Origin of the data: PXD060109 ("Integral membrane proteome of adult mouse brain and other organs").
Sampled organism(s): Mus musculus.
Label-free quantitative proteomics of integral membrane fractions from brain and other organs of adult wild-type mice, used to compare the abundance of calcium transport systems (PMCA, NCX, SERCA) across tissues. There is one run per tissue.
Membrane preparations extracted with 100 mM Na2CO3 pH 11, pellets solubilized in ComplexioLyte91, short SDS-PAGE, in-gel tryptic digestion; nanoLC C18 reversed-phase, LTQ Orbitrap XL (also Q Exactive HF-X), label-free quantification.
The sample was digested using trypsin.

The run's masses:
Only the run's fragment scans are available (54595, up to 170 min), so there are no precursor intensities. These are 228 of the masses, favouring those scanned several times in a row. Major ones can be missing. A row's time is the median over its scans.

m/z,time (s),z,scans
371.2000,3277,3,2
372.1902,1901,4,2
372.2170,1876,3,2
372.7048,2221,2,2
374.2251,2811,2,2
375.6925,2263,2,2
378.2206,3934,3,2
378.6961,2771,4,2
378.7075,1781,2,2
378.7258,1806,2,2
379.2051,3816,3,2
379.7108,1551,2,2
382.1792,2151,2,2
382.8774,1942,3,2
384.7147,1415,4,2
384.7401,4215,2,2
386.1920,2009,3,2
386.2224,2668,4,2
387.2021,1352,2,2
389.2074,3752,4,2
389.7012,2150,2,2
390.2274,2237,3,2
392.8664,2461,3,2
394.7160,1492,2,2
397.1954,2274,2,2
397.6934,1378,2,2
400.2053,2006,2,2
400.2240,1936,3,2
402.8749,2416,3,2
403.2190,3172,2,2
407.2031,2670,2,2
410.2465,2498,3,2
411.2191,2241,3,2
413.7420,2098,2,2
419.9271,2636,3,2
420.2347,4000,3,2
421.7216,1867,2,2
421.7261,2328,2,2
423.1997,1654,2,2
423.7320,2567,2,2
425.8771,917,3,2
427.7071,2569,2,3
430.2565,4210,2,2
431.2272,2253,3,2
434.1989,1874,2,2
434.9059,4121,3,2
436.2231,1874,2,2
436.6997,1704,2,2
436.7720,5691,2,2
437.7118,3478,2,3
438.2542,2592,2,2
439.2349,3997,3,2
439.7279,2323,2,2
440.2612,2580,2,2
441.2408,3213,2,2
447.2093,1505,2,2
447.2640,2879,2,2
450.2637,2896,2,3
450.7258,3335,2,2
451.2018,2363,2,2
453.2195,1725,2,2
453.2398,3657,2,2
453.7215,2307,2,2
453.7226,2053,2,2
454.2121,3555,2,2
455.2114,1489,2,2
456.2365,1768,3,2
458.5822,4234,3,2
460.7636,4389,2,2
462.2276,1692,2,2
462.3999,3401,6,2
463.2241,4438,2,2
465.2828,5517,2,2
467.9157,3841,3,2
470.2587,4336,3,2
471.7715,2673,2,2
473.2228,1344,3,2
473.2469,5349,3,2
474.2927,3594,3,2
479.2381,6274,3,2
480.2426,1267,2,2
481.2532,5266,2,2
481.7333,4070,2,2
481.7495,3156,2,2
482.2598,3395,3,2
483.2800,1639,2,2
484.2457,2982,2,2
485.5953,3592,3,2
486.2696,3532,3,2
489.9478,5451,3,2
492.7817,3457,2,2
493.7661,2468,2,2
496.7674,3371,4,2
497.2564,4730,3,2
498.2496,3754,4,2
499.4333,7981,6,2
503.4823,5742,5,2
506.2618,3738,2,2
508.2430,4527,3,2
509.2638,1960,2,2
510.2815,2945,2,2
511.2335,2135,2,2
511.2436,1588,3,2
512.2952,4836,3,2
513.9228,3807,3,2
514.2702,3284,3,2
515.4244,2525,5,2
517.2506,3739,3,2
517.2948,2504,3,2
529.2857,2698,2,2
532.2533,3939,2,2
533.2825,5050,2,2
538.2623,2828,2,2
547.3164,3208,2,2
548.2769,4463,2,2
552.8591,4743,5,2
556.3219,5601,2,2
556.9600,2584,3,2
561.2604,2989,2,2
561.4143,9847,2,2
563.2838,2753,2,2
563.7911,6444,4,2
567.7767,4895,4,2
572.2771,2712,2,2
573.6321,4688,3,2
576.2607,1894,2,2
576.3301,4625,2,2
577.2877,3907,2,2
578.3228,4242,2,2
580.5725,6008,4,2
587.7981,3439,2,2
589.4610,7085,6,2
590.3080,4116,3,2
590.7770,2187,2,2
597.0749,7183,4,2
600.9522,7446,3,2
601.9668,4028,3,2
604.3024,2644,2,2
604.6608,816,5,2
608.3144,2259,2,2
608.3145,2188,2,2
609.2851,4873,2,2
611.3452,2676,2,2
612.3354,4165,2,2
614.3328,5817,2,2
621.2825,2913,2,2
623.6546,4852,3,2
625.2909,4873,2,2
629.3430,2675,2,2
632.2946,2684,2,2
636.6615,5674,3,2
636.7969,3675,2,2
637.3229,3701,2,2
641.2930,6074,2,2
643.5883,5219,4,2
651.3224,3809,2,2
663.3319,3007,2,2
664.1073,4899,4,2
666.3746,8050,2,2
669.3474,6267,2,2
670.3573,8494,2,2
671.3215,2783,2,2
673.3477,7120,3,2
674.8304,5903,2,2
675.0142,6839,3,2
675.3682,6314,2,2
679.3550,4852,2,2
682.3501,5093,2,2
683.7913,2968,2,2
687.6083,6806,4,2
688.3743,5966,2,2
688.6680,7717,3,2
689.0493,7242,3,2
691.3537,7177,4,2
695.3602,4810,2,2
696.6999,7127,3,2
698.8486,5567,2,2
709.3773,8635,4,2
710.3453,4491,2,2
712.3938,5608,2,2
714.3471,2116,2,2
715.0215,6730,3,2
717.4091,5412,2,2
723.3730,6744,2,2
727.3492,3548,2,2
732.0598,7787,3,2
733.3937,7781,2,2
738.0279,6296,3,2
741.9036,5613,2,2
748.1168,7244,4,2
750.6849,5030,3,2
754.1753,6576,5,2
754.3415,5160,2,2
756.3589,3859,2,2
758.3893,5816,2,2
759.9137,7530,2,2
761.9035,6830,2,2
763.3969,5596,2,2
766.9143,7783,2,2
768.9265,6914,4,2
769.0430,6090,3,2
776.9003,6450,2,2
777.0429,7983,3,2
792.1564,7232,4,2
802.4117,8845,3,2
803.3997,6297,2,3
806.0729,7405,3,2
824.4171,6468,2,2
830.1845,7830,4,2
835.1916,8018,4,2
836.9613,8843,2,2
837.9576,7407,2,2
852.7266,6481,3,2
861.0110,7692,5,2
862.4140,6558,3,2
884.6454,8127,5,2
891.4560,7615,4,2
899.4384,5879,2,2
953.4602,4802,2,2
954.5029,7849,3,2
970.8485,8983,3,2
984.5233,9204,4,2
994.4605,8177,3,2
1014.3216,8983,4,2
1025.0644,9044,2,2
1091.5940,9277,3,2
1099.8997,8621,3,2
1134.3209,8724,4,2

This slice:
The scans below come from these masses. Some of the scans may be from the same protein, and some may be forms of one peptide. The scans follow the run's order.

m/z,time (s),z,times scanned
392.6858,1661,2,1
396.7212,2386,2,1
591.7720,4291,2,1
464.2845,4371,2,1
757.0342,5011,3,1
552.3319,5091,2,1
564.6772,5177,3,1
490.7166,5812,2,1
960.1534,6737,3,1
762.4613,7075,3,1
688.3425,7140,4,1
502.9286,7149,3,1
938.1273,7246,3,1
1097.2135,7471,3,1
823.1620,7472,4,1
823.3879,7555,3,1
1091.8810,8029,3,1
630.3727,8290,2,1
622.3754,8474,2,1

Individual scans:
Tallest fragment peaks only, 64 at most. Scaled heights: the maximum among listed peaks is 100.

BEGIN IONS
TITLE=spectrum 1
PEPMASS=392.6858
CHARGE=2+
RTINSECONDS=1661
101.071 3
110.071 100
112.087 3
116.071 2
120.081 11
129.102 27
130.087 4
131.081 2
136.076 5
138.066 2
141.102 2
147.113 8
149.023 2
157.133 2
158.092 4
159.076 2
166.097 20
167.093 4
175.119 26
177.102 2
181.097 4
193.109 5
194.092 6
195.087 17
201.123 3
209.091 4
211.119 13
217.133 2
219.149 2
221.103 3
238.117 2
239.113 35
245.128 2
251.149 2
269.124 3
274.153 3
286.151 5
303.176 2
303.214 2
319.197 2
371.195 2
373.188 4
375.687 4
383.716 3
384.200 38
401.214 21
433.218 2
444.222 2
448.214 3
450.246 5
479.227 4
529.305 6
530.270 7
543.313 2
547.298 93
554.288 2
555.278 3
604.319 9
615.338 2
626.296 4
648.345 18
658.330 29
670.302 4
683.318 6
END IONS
Shortlist:
#1 TGFC(cam)TAK (fairly confident, 90%)
From: Polyamine-transporting ATPase 13A2 (Atp13a2, Q9CTG6)
Labelled peaks: y1 147.113, y3 319.197, y4 479.227, y5 626.296, y6 683.318, b2 159.076, y1-H2O 129.102, y1-NH3 130.087, y2-NH3 201.123, a2 131.081, imm(F) 120.081

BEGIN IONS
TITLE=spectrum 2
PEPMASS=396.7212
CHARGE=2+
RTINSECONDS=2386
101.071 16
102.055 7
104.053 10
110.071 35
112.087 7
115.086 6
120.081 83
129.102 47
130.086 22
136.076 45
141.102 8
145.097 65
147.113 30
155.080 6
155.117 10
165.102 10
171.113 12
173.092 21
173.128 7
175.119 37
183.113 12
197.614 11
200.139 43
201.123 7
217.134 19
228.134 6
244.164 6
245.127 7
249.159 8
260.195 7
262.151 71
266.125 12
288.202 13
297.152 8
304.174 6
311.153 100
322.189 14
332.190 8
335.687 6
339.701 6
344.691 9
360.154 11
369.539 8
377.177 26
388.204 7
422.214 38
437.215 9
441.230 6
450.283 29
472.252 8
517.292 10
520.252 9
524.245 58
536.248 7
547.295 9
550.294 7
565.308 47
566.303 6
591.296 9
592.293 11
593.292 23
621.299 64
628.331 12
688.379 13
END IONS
Shortlist:
#1 KAFGGNAK (tentative, 45%)
From: Interferon-stimulated 20 kDa exonuclease-like 2 (Isg20l2, Q3U1G5), if the peptide is right
Labelled peaks: y1 147.113, y3 332.190, y6 593.292, y6 2+ 297.152, b2 200.139, y1-H2O 129.102, y1-NH3 130.086, y2-NH3 201.123, b2-NH3 183.113, b7-H2O 628.331, p-NH3 2+ 388.204, imm(F) 120.081

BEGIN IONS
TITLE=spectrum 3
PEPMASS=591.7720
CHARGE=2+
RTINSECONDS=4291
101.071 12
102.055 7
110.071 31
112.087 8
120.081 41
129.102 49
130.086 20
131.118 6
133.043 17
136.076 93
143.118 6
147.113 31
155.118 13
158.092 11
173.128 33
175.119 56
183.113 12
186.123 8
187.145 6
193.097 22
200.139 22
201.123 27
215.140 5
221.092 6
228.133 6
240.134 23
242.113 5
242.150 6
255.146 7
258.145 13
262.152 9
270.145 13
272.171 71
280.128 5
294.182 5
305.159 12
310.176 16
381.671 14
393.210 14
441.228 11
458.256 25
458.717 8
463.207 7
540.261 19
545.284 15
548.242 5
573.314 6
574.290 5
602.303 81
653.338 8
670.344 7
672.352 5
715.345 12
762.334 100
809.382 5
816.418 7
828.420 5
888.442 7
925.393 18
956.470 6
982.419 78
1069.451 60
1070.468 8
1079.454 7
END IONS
Shortlist:
#1 LSGYC(cam)GSPWR (confident, 98%)
From: Polyamine-transporting ATPase 13A2 (Atp13a2, Q9CTG6)
Labelled peaks: y1 175.119, y4 545.284, y5 602.303, y6 762.334, y6 2+ 381.671, y7 925.393, y7 2+ 463.207, y8 982.419, y9 1069.451, b2 201.123, b3 258.145, y1-NH3 158.092, y3-NH3 441.228, b2-H2O 183.113, b3-H2O 240.134, a2 173.128, internal GY-CO 193.097, internal GY 221.092, internal GSP 242.113, imm(R-NH3) 112.087, imm(C(cam)) 133.043, imm(Y) 136.076

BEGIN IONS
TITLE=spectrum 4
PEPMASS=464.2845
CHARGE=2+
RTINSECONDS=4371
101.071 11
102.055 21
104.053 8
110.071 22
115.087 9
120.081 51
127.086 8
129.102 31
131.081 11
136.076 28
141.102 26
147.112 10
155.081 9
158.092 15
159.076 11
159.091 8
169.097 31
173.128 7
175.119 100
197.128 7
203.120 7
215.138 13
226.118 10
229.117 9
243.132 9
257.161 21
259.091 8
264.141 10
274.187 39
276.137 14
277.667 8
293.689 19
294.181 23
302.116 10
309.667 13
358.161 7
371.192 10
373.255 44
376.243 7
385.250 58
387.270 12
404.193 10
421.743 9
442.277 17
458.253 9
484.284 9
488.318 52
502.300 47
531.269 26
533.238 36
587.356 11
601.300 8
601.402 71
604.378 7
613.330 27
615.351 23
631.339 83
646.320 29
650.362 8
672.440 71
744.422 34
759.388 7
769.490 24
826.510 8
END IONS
Shortlist:
#1 TGPALTLVR (confident, 99%)
From: Polyamine-transporting ATPase 13A2 (Atp13a2, Q9CTG6)
Labelled peaks: y1 175.119, y2 274.187, y3 387.270, y4 488.318, y5 601.402, y6 672.440, y7 769.490, y7 2+ 385.250, y8 826.510, b2 159.076, y1-NH3 158.092, y2-NH3 257.161, y7-H2O 2+ 376.243, a2 131.081, internal GPA 226.118

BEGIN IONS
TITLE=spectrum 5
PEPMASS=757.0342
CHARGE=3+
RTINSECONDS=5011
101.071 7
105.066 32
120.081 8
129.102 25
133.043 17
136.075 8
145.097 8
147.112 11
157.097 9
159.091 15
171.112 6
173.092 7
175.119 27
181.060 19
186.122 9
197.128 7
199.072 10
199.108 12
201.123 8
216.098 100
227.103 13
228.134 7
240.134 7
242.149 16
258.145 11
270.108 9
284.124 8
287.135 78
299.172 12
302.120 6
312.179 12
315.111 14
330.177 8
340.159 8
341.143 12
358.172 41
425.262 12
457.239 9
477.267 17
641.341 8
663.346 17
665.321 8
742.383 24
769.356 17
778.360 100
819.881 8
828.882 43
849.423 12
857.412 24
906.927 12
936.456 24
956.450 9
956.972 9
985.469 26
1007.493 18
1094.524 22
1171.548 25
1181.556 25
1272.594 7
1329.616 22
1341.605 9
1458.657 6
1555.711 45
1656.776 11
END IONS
Shortlist:
#1 SQAAVGVTPEGTWQDTSELHR (confident, 99%)
From: Polyamine-transporting ATPase 13A2 (Atp13a2, Q9CTG6)
Labelled peaks: y1 175.119, y2 312.179, y3 425.262, y5 641.341, y6 742.383, y7 857.412, y8 985.469, y9 1171.548, y10 1272.594, y11 1329.616, y12 1458.657, y13 1555.711, y13 2+ 778.360, y14 2+ 828.882, y16 2+ 906.927, b2 216.098, b3 287.135, b4 358.172, b5 457.239, y13-H2O 2+ 769.356, y14-H2O 2+ 819.881, b2-NH3 199.072, b3-NH3 270.108, b4-H2O 340.159, b4-NH3 341.143, a4 330.177, internal VG-CO 129.102, internal VG 157.097, internal AV 171.112, internal TP 199.108, internal VT 201.123, internal PE 227.103, internal AVG 228.134, internal GVT-H2O 240.134, internal AAV 242.149, internal GVT 258.145, internal PEG 284.124, internal AAVG 299.172, imm(Q) 101.071, imm(W) 159.091

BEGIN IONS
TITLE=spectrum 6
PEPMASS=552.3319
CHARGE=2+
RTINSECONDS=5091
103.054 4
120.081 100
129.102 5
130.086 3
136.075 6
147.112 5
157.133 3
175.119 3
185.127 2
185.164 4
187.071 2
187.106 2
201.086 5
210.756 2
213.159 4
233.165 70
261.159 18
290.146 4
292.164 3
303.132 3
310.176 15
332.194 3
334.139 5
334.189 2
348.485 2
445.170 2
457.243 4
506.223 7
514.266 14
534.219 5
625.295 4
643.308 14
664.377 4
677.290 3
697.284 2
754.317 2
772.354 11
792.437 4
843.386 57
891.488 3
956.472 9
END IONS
Shortlist:
#1 VLVQATVFAR (tentative, 45%)
From: Polyamine-transporting ATPase 13A2 (Atp13a2, Q9CTG6), if the peptide is right
Labelled peaks: y1 175.119, y6 664.377, y7 792.437, b2 213.159, a2 185.164, imm(F) 120.081

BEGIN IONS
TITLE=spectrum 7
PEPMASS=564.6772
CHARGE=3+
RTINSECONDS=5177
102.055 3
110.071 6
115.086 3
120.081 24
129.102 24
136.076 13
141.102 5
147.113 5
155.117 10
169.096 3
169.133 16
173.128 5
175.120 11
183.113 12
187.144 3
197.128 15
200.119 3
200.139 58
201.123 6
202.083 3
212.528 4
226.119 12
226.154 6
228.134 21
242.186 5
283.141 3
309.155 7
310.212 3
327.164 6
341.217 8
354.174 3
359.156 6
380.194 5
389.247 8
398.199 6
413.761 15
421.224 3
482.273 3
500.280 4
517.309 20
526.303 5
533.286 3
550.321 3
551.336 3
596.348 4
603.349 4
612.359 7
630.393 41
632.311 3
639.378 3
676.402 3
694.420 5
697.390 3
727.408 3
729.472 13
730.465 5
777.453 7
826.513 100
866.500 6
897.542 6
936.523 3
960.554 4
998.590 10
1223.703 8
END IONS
Shortlist:
#1 NLLKPQTAPVIQTLR (confident, 99%)
From: Polyamine-transporting ATPase 13A2 (Atp13a2, Q9CTG6)
Labelled peaks: y1 175.120, y3 389.247, y4 517.309, y5 630.393, y6 729.472, y7 826.513, y7 2+ 413.761, y8 897.542, y9 998.590, y11 1223.703, y11 2+ 612.359, y12 2+ 676.402, b2 228.134, b3 341.217, b6 694.420, b8 866.500, y4-NH3 500.280, y11-H2O 2+ 603.349, b4-H2O 2+ 226.154, b7-H2O 777.453, a2 200.139, internal AP-CO 141.102, internal AP 169.096, internal PV-CO 169.133, internal PV 197.128, internal PQ 226.119, internal LK 242.186, internal PQT-H2O 309.155, internal PVI 310.212, internal PQT 327.164, internal PQTA 398.199

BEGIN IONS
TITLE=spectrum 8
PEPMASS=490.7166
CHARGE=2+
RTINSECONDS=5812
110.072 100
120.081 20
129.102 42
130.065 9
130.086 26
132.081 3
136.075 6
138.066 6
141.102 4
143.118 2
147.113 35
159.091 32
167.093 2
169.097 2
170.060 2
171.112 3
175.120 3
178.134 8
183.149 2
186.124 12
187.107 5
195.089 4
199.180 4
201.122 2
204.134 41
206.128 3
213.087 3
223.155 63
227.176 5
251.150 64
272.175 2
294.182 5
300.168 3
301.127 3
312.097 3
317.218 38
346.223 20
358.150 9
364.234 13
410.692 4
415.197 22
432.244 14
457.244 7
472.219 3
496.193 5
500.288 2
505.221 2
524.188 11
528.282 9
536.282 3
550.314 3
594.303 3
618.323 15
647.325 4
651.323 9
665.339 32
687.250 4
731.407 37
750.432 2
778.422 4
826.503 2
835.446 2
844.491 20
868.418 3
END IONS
Shortlist:
#1 (fo)-DWGHYFK (leaning, 80%)
From: Keratin, type I cytoskeletal 18 (Krt18, P05784) (or a close relative), if the peptide is right
Labelled peaks: y1 147.113, y2 294.182, y3 457.244, y4 594.303, y5 651.323, b4 524.188, b5 687.250, y1-H2O 129.102, y1-NH3 130.086, y6-NH3 2+ 410.692, b2-H2O 312.097, a4 496.193, internal GHY 358.150, internal GHYF 505.221, imm(H) 110.072, imm(F) 120.081, imm(Y) 136.075, imm(W) 159.091

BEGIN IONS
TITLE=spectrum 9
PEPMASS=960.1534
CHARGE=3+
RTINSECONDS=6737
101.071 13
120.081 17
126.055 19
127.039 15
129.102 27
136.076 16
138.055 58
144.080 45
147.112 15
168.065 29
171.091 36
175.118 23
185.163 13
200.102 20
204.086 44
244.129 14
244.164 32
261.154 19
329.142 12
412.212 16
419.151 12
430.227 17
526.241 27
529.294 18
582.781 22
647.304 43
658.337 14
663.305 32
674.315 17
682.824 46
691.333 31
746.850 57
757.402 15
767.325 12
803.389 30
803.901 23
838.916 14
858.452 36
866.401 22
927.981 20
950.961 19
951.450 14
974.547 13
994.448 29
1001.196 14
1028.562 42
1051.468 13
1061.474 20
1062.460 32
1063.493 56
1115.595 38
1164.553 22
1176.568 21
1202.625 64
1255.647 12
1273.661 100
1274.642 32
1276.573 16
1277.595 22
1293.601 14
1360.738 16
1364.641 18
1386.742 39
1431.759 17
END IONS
Shortlist:
#1 KNHEEEVQGLEAQIASSGLTVEVDAPK (confident, 99%)
From: Keratin, type I cytoskeletal 18 (Krt18, P05784) (or a close relative)
Labelled peaks: y1 147.112, y2 244.164, y4 430.227, y5 529.294, y6 658.337, y7 757.402, y8 858.452, y10 1028.562, y11 1115.595, y12 1202.625, y13 1273.661, y14 1386.742, b6 767.325, b7 866.401, b8 994.448, b9 1051.468, b9 2+ 526.241, b10 1164.553, b10 2+ 582.781, b11 1293.601, b11 2+ 647.304, b12 1364.641, b12 2+ 682.824, b13 2+ 746.850, b14 2+ 803.389, b15 2+ 838.916, y1-H2O 129.102, y4-H2O 412.212, y13-H2O 1255.647, b11-NH3 1276.573, b12-NH3 2+ 674.315, internal AQ 200.102, internal EAQ 329.142, imm(Q) 101.071

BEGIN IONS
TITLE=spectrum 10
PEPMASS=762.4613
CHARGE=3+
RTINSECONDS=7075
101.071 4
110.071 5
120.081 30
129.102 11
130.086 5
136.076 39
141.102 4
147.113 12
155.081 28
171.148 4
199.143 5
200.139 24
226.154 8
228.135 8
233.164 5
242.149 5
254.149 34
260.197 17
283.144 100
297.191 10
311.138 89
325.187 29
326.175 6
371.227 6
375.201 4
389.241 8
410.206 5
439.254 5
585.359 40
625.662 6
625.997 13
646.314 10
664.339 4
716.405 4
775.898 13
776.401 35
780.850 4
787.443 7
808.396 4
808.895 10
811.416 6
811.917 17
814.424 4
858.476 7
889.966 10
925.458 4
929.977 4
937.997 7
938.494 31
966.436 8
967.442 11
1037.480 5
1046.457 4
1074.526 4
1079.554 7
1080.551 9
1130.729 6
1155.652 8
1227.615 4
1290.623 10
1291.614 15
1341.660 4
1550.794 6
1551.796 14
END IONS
Shortlist:
#1 VVALAGKPLPIAPSLAAAQQLTR (tentative, 60%)
From: Polyamine-transporting ATPase 13A2 (Atp13a2, Q9CTG6), if the peptide is right
Labelled peaks: y6 716.405, y7 787.443, y8 858.476, y11 1155.652, b2 199.143, b12 1130.729, a2 171.148, imm(Q) 101.071

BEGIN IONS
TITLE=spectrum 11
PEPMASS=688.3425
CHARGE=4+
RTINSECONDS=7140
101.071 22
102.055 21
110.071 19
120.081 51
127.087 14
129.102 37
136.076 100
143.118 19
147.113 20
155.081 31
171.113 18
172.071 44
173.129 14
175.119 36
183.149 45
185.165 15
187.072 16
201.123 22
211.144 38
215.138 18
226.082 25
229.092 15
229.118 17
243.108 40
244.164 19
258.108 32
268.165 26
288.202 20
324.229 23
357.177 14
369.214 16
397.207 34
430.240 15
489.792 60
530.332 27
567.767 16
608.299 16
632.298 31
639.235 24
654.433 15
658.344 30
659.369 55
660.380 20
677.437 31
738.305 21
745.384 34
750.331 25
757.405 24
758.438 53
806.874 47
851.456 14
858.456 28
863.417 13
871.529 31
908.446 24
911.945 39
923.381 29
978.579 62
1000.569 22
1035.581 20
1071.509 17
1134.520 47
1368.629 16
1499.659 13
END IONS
Compared with scan 9, this peptide measures about 128.10 Da lighter. The peaks in common include that scan's y1, y2, y6, y7 and y8. Shifted by that mass: that scan's b6 to 639.235 (b5 here), b7 to 738.305 (b6 here), b9 to 923.381 (b8 here).
Shortlist:
#1 NHEEEVQGLEAQIASSGLTVEVDAPK (fairly confident, 90%)
From: Keratin, type I cytoskeletal 18 (Krt18, P05784) (or a close relative)
Labelled peaks: y1 147.113, y2 244.164, y6 658.344, y7 757.405, y8 858.456, b5 639.235, b6 738.305, b8 923.381, y1-H2O 129.102, imm(Q) 101.071, imm(E) 102.055, imm(H) 110.071

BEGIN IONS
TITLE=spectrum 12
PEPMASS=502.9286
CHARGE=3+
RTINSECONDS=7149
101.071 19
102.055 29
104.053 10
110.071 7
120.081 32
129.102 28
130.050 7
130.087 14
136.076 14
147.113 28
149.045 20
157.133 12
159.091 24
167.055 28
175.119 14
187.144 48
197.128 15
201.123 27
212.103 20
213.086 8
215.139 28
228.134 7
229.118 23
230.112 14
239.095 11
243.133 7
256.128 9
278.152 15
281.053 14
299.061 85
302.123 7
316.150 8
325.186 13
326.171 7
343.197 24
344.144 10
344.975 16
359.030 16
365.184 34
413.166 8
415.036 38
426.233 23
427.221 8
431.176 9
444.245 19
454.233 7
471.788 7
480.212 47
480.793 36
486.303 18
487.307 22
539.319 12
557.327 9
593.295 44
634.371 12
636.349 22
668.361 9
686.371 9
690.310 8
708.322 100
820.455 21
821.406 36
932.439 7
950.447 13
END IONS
Shortlist:
#1 TLQTLEIDLDSMK (confident, 99%)
From: Keratin, type I cytoskeletal 18 (Krt18, P05784) (or a close relative)
Labelled peaks: y1 147.113, y2 278.152, y3 365.184, y4 480.212, y5 593.295, y6 708.322, y7 821.406, y8 950.447, b2 215.139, b3 343.197, b4 444.245, b5 557.327, b6 686.371, y1-H2O 129.102, y1-NH3 130.087, y6-H2O 690.310, y8-H2O 932.439, b2-H2O 197.128, b3-H2O 325.186, b3-NH3 326.171, b4-H2O 426.233, b4-NH3 427.221, b5-H2O 539.319, b6-H2O 668.361, a2 187.144, internal ID-CO 201.123, internal QT-H2O 212.103, internal ID 229.118, internal QT 230.112, internal LE 243.133, internal LDS 316.150, internal DLD 344.144, internal DLDS 431.176, imm(Q) 101.071, imm(E) 102.055, imm(M) 104.053

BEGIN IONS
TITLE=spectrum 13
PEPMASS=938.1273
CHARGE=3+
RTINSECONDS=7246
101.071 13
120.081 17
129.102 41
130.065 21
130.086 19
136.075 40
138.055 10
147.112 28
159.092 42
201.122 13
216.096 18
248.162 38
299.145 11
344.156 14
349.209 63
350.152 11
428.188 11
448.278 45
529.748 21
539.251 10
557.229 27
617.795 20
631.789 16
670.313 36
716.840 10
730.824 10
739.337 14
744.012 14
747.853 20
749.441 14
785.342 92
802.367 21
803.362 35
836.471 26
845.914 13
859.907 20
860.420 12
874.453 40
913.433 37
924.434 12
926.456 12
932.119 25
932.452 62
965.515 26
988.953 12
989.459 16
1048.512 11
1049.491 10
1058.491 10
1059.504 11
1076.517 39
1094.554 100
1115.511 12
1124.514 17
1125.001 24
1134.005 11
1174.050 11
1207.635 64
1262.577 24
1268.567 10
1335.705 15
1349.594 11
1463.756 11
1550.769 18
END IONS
Shortlist:
#1 (fo)-NREELDKYWSQQIEESTTVVTTK (fairly confident, 85%)
From: Keratin, type I cytoskeletal 18 (Krt18, P05784) (or a close relative)
Labelled peaks: y1 147.112, y2 248.162, y3 349.209, y4 448.278, y7 749.441, y8 836.471, y9 965.515, y10 1094.554, y11 1207.635, y12 1335.705, y13 1463.756, y14 1550.769, b2 299.145, b3 428.188, b4 557.229, b5 670.313, b6 785.342, b7 913.433, b9 1262.577, b9 2+ 631.789, b10 1349.594, b11 2+ 739.337, b12 2+ 803.362, b13 2+ 859.907, b14 2+ 924.434, b15 2+ 988.953, y1-H2O 129.102, y1-NH3 130.086, y15-NH3 2+ 860.420, b8-H2O 1058.491, b8-H2O 2+ 529.748, b11-NH3 2+ 730.824, b18-H2O 2+ 1124.514, b18-NH3 2+ 1125.001, b19-H2O 2+ 1174.050, p-H2O 3+ 932.119, p-NH3 3+ 932.452, internal TV 201.122, internal SQ 216.096, internal SQQ 344.156, internal YW 350.152, imm(Q) 101.071, imm(Y) 136.075, imm(W) 159.092, b15 2+ isotope 989.459, b8-H2O isotope 1059.504

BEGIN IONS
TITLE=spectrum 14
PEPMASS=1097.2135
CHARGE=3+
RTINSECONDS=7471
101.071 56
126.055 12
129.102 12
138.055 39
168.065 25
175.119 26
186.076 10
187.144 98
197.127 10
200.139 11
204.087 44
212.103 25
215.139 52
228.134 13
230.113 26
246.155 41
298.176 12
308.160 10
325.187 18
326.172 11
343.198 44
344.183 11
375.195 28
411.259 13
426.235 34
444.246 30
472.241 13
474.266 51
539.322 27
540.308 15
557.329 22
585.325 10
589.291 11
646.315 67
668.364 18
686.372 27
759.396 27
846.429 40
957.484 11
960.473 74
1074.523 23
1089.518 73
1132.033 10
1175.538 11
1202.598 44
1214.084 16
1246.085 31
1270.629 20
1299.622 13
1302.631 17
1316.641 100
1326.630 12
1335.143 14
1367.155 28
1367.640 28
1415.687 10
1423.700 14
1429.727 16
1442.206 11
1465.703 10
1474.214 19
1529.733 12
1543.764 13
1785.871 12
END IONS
Relative to scan 12, this peptide measures about 1782.85 Da heavier. Shared peaks include that scan's b2, b3, b4, b5 and b6.
Shortlist:
#1 TLQTLEIDLDSM(ox)KNQNINLENSLGDVEAR (confident, 99%)
From: Keratin, type I cytoskeletal 18 (Krt18, P05784) (or a close relative)
Labelled peaks: y1 175.119, y2 246.155, y3 375.195, y4 474.266, y5 589.291, y6 646.315, y7 759.396, y8 846.429, y9 960.473, y10 1089.518, y11 1202.598, y12 1316.641, y13 1429.727, y14 1543.764, y16 1785.871, y17 2+ 957.484, y19 2+ 1074.523, y20 2+ 1132.033, y22 2+ 1246.085, y23 2+ 1302.631, y24 2+ 1367.155, y25 2+ 1423.700, y26 2+ 1474.214, b2 215.139, b3 343.198, b4 444.246, b5 557.329, b6 686.372, y12-NH3 1299.622, y23-CH4SO 2+ 1270.629, y26-NH3 2+ 1465.703, y27-NH3 2+ 1529.733, b2-H2O 197.127, b3-H2O 325.187, b3-NH3 326.172, b4-H2O 426.235, b5-H2O 539.322, b5-NH3 540.308, b6-H2O 668.364, b21-NH3 2+ 1214.084, a2 187.144, internal NI-CO 200.139, internal QT-H2O 212.103, internal NI 228.134, internal QT 230.113, internal TLE 344.183, internal QTLE 472.241, imm(Q) 101.071

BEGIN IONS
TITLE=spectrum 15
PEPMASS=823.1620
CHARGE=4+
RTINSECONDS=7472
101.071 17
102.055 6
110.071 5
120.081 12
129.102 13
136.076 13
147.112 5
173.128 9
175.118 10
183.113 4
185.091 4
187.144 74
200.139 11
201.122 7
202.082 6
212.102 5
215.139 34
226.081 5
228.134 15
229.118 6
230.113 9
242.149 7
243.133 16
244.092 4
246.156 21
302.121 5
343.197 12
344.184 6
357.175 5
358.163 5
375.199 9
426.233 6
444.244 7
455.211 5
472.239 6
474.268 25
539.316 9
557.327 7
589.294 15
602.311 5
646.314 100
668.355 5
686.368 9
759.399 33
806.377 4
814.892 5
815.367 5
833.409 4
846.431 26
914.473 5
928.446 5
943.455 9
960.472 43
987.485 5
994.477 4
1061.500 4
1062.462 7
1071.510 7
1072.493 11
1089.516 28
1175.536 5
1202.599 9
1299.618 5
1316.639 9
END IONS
Same neutral mass as scan 14, in a different charge state and at about the same time. Recurring here: that scan's y5, y6, y7, y8, y9, y10, y11 and y12.
Shortlist:
#1 TLQTLEIDLDSM(ox)KNQNINLENSLGDVEAR (confident, 99%)
From: Keratin, type I cytoskeletal 18 (Krt18, P05784) (or a close relative)
Labelled peaks: y1 175.118, y2 246.156, y3 375.199, y4 474.268, y5 589.294, y6 646.314, y7 759.399, y8 846.431, y9 960.472, y10 1089.516, y11 1202.599, y12 1316.639, b2 215.139, b3 343.197, b4 444.244, b5 557.327, b6 686.368, b8 914.473, b17 2+ 987.485, y9-NH3 943.455, y10-H2O 1071.510, y10-NH3 1072.493, y12-NH3 1299.618, b4-H2O 426.233, b5-H2O 539.316, b6-H2O 668.355, a2 187.144, internal SL-CO 173.128, internal SL-H2O 183.113, internal NI-CO 200.139, internal SL 201.122, internal NS 202.082, internal QT-H2O 212.102, internal EN-H2O 226.081, internal NI 228.134, internal ID 229.118, internal QT 230.113, internal LQ 242.149, internal LE 243.133, internal EN 244.092, internal TLE 344.184, internal NLE 357.175, internal EID 358.163, internal QTLE 472.239, imm(Q) 101.071, imm(E) 102.055

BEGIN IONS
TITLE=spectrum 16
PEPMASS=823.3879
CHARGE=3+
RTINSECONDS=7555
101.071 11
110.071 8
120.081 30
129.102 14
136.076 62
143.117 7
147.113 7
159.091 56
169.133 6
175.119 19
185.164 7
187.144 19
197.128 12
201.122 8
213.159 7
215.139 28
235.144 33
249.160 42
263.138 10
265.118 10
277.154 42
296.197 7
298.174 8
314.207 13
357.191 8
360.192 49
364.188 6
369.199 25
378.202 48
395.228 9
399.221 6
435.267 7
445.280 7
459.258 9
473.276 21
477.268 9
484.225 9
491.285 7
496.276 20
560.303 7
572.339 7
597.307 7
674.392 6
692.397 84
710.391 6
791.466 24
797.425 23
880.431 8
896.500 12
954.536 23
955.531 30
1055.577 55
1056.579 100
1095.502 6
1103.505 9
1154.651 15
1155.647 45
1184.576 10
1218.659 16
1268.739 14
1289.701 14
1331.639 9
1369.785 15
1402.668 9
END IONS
Shortlist:
#1 YVWMETQQAFC(cam)QVSLLDHGR (confident, 99%)
From: Polyamine-transporting ATPase 13A2 (Atp13a2, Q9CTG6)
Labelled peaks: y1 175.119, y3 369.199, y4 484.225, y5 597.307, y6 710.391, y7 797.425, y7 2+ 399.221, y8 896.500, y10 1184.576, y11 1331.639, y12 1402.668, y15 2+ 880.431, y18 2+ 1103.505, b2 263.138, a2 235.144, internal SLL-H2O 296.197, internal SLL 314.207, imm(Q) 101.071, imm(H) 110.071, imm(F) 120.081, imm(Y) 136.076, imm(W) 159.091
Probably co-isolated: LYTLVTYVPVTTFK [z=2] - y1 147.113, b2 277.154, b3 378.202, y3 395.228, b4 491.285, y4 496.276, y6 692.397, y7 791.466, y9 1055.577

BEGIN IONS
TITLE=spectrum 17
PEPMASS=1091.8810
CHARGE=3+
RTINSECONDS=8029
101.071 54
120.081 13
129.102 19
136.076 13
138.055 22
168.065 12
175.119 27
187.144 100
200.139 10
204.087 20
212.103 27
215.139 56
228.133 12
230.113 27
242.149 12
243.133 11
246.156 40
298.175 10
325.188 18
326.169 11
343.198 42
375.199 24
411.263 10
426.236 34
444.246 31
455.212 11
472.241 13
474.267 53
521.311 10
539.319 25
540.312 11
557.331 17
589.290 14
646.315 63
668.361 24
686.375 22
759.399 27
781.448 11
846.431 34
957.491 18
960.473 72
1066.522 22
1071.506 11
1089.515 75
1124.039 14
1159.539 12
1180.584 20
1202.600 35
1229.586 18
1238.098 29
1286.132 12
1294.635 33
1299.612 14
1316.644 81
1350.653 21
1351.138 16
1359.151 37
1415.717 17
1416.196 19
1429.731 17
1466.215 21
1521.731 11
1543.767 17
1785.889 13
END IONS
Against scan 14, the neutral mass is about 16.00 Da lighter. The peaks in common include scan 14's y8, y9, y10, y11, y12, y13, y14 and y17 2+. Shifted by that mass, divided by the ion's charge: scan 14's y19 2+ to 1066.522, y20 2+ to 1124.039, y22 2+ to 1238.098, y23 2+ to 1294.635, y24 2+ to 1359.151.
Shortlist:
#1 TLQTLEIDLDSMKNQNINLENSLGDVEAR (confident, 99%)
From: Keratin, type I cytoskeletal 18 (Krt18, P05784) (or a close relative)
Labelled peaks: y1 175.119, y2 246.156, y3 375.199, y4 474.267, y5 589.290, y6 646.315, y7 759.399, y8 846.431, y9 960.473, y10 1089.515, y11 1202.600, y12 1316.644, y13 1429.731, y14 1543.767, y17 2+ 957.491, y19 2+ 1066.522, y20 2+ 1124.039, y21 2+ 1180.584, y22 2+ 1238.098, y23 2+ 1294.635, y24 2+ 1359.151, y26 2+ 1466.215, b2 215.139, b3 343.198, b4 444.246, b5 557.331, b6 686.375, y10-H2O 1071.506, y12-NH3 1299.612, y22-NH3 2+ 1229.586, y23-NH3 2+ 1286.132, y24-NH3 2+ 1350.653, y27-NH3 2+ 1521.731, b3-H2O 325.188, b3-NH3 326.169, b4-H2O 426.236, b5-H2O 539.319, b6-H2O 668.361, b7-H2O 781.448, a2 187.144, internal NI-CO 200.139, internal QT-H2O 212.103, internal NI 228.133, internal QT 230.113, internal LQ 242.149, internal LE 243.133, internal QTLE 472.241, imm(Q) 101.071

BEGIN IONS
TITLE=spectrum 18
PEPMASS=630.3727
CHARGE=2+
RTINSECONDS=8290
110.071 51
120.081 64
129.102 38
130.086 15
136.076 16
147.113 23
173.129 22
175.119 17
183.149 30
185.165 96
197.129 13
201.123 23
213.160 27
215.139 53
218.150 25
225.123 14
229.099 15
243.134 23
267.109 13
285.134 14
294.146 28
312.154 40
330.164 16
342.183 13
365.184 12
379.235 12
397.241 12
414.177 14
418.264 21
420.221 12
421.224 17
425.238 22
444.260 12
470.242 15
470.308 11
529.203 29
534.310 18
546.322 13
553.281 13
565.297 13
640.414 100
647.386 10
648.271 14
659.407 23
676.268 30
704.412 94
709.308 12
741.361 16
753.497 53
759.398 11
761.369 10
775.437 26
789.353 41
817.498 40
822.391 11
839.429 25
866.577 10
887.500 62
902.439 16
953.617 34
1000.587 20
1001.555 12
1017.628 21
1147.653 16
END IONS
Shortlist:
#1 ELSLLGLLVM(ox)R (confident, 99%)
From: Polyamine-transporting ATPase 13A2 (Atp13a2, Q9CTG6)
Labelled peaks: y1 175.119, y3 421.224, y4 534.310, y5 647.386, y6 704.412, y7 817.498, y9 1017.628, b2 243.134, b3 330.164, y4-CH4SO 470.308, y6-CH4SO 640.414, y7-CH4SO 753.497, y8-CH4SO 866.577, y9-CH4SO 953.617, y9-NH3 1000.587, b2-H2O 225.123, b3-H2O 312.154, b4-H2O 425.238, a2 215.139
Probably co-isolated: VLDFEHFLPMLQTVAK [z=3] - y1 147.113, b2 213.160, y2 218.150, y4 418.264, y5 546.322, y6 659.407, b6 741.361, y8 887.500, y10 1147.653

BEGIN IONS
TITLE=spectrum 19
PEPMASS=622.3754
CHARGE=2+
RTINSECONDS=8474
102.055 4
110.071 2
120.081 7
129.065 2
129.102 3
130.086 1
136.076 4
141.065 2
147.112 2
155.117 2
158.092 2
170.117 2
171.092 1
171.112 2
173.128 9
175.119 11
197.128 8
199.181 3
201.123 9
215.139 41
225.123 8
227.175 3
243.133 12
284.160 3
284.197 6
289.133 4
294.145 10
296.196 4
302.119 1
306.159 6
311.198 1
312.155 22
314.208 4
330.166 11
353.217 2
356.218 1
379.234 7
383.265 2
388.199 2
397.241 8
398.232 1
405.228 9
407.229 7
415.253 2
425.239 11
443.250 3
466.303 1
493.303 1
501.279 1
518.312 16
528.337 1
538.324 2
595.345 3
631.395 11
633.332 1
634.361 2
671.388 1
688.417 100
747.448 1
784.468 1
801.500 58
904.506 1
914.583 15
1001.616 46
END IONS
Against scan 18, this peptide measures about 15.99 Da lighter. The peaks in common include scan 18's b2, b3 and y1. Shifted by that mass: that scan's y3 to 405.228, y4 to 518.312, y5 to 631.395, y6 to 688.417, y7 to 801.500.
Shortlist:
#1 ELSLLGLLVMR (confident, 99%)
From: Polyamine-transporting ATPase 13A2 (Atp13a2, Q9CTG6)
Labelled peaks: y1 175.119, y2 306.159, y3 405.228, y4 518.312, y5 631.395, y6 688.417, y7 801.500, y8 914.583, y9 1001.616, b2 243.133, b3 330.166, b4 443.250, y1-NH3 158.092, y2-NH3 289.133, y3-NH3 388.199, y4-NH3 501.279, y6-NH3 671.388, y7-NH3 784.468, b2-H2O 225.123, b3-H2O 312.155, b4-H2O 425.239, b5-H2O 538.324, b6-H2O 595.345, a1 102.055, a2 215.139, a4 415.253, internal LG 171.112, internal LS-CO 173.128, internal LL-CO 199.181, internal LS 201.123, internal LL 227.175, internal LLG 284.197, internal LSL-H2O 296.196, internal LSL 314.208, internal GLLV 383.265

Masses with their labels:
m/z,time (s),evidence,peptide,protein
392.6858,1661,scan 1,TGFC(cam)TAK,Atp13a2
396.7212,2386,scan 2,KAFGGNAK (only a guess),"Isg20l2, if the peptide is right"
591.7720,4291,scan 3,LSGYC(cam)GSPWR,Atp13a2
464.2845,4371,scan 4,TGPALTLVR,Atp13a2
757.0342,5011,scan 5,SQAAVGVTPEGTWQDTSELHR,Atp13a2
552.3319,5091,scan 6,VLVQATVFAR (only a guess),"Atp13a2, if the peptide is right"
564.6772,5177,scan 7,NLLKPQTAPVIQTLR,Atp13a2
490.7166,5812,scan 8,(fo)-DWGHYFK (uncertain),"Krt18 (or a close relative), if the peptide is right"
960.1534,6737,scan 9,KNHEEEVQGLEAQIASSGLTVEVDAPK,Krt18 (or a close relative)
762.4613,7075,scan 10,VVALAGKPLPIAPSLAAAQQLTR (uncertain),"Atp13a2, if the peptide is right"
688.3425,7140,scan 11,NHEEEVQGLEAQIASSGLTVEVDAPK,Krt18 (or a close relative)
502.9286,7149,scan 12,TLQTLEIDLDSMK,Krt18 (or a close relative)
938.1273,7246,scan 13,(fo)-NREELDKYWSQQIEESTTVVTTK,Krt18 (or a close relative)
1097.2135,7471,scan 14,TLQTLEIDLDSM(ox)KNQNINLENSLGDVEAR,Krt18 (or a close relative)
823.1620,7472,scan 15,TLQTLEIDLDSM(ox)KNQNINLENSLGDVEAR,Krt18 (or a close relative)
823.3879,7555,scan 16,YVWMETQQAFC(cam)QVSLLDHGR,Atp13a2
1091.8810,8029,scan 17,TLQTLEIDLDSMKNQNINLENSLGDVEAR,Krt18 (or a close relative)
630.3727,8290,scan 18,ELSLLGLLVM(ox)R,Atp13a2
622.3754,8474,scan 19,ELSLLGLLVMR,Atp13a2

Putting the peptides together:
- Scans 1, 3, 4, 5, 7, 16, 18 and 19: 7 peptides of Polyamine-transporting ATPase 13A2 (Atp13a2, Q9CTG6). These scans cover residues 37-46, 130-150, 168-187, 393-399, 708-733 and 970-978 of its 1169 residues. Scans 6 and 10 may belong here too.
- Scans 9, 11, 12, 13, 14, 15 and 17: 5 peptides of Keratin, type I cytoskeletal 18 (Krt18, P05784). These scans cover residues 208-234, 256-278 and 295-323 of its 423 residues. Scan 8 may belong here too.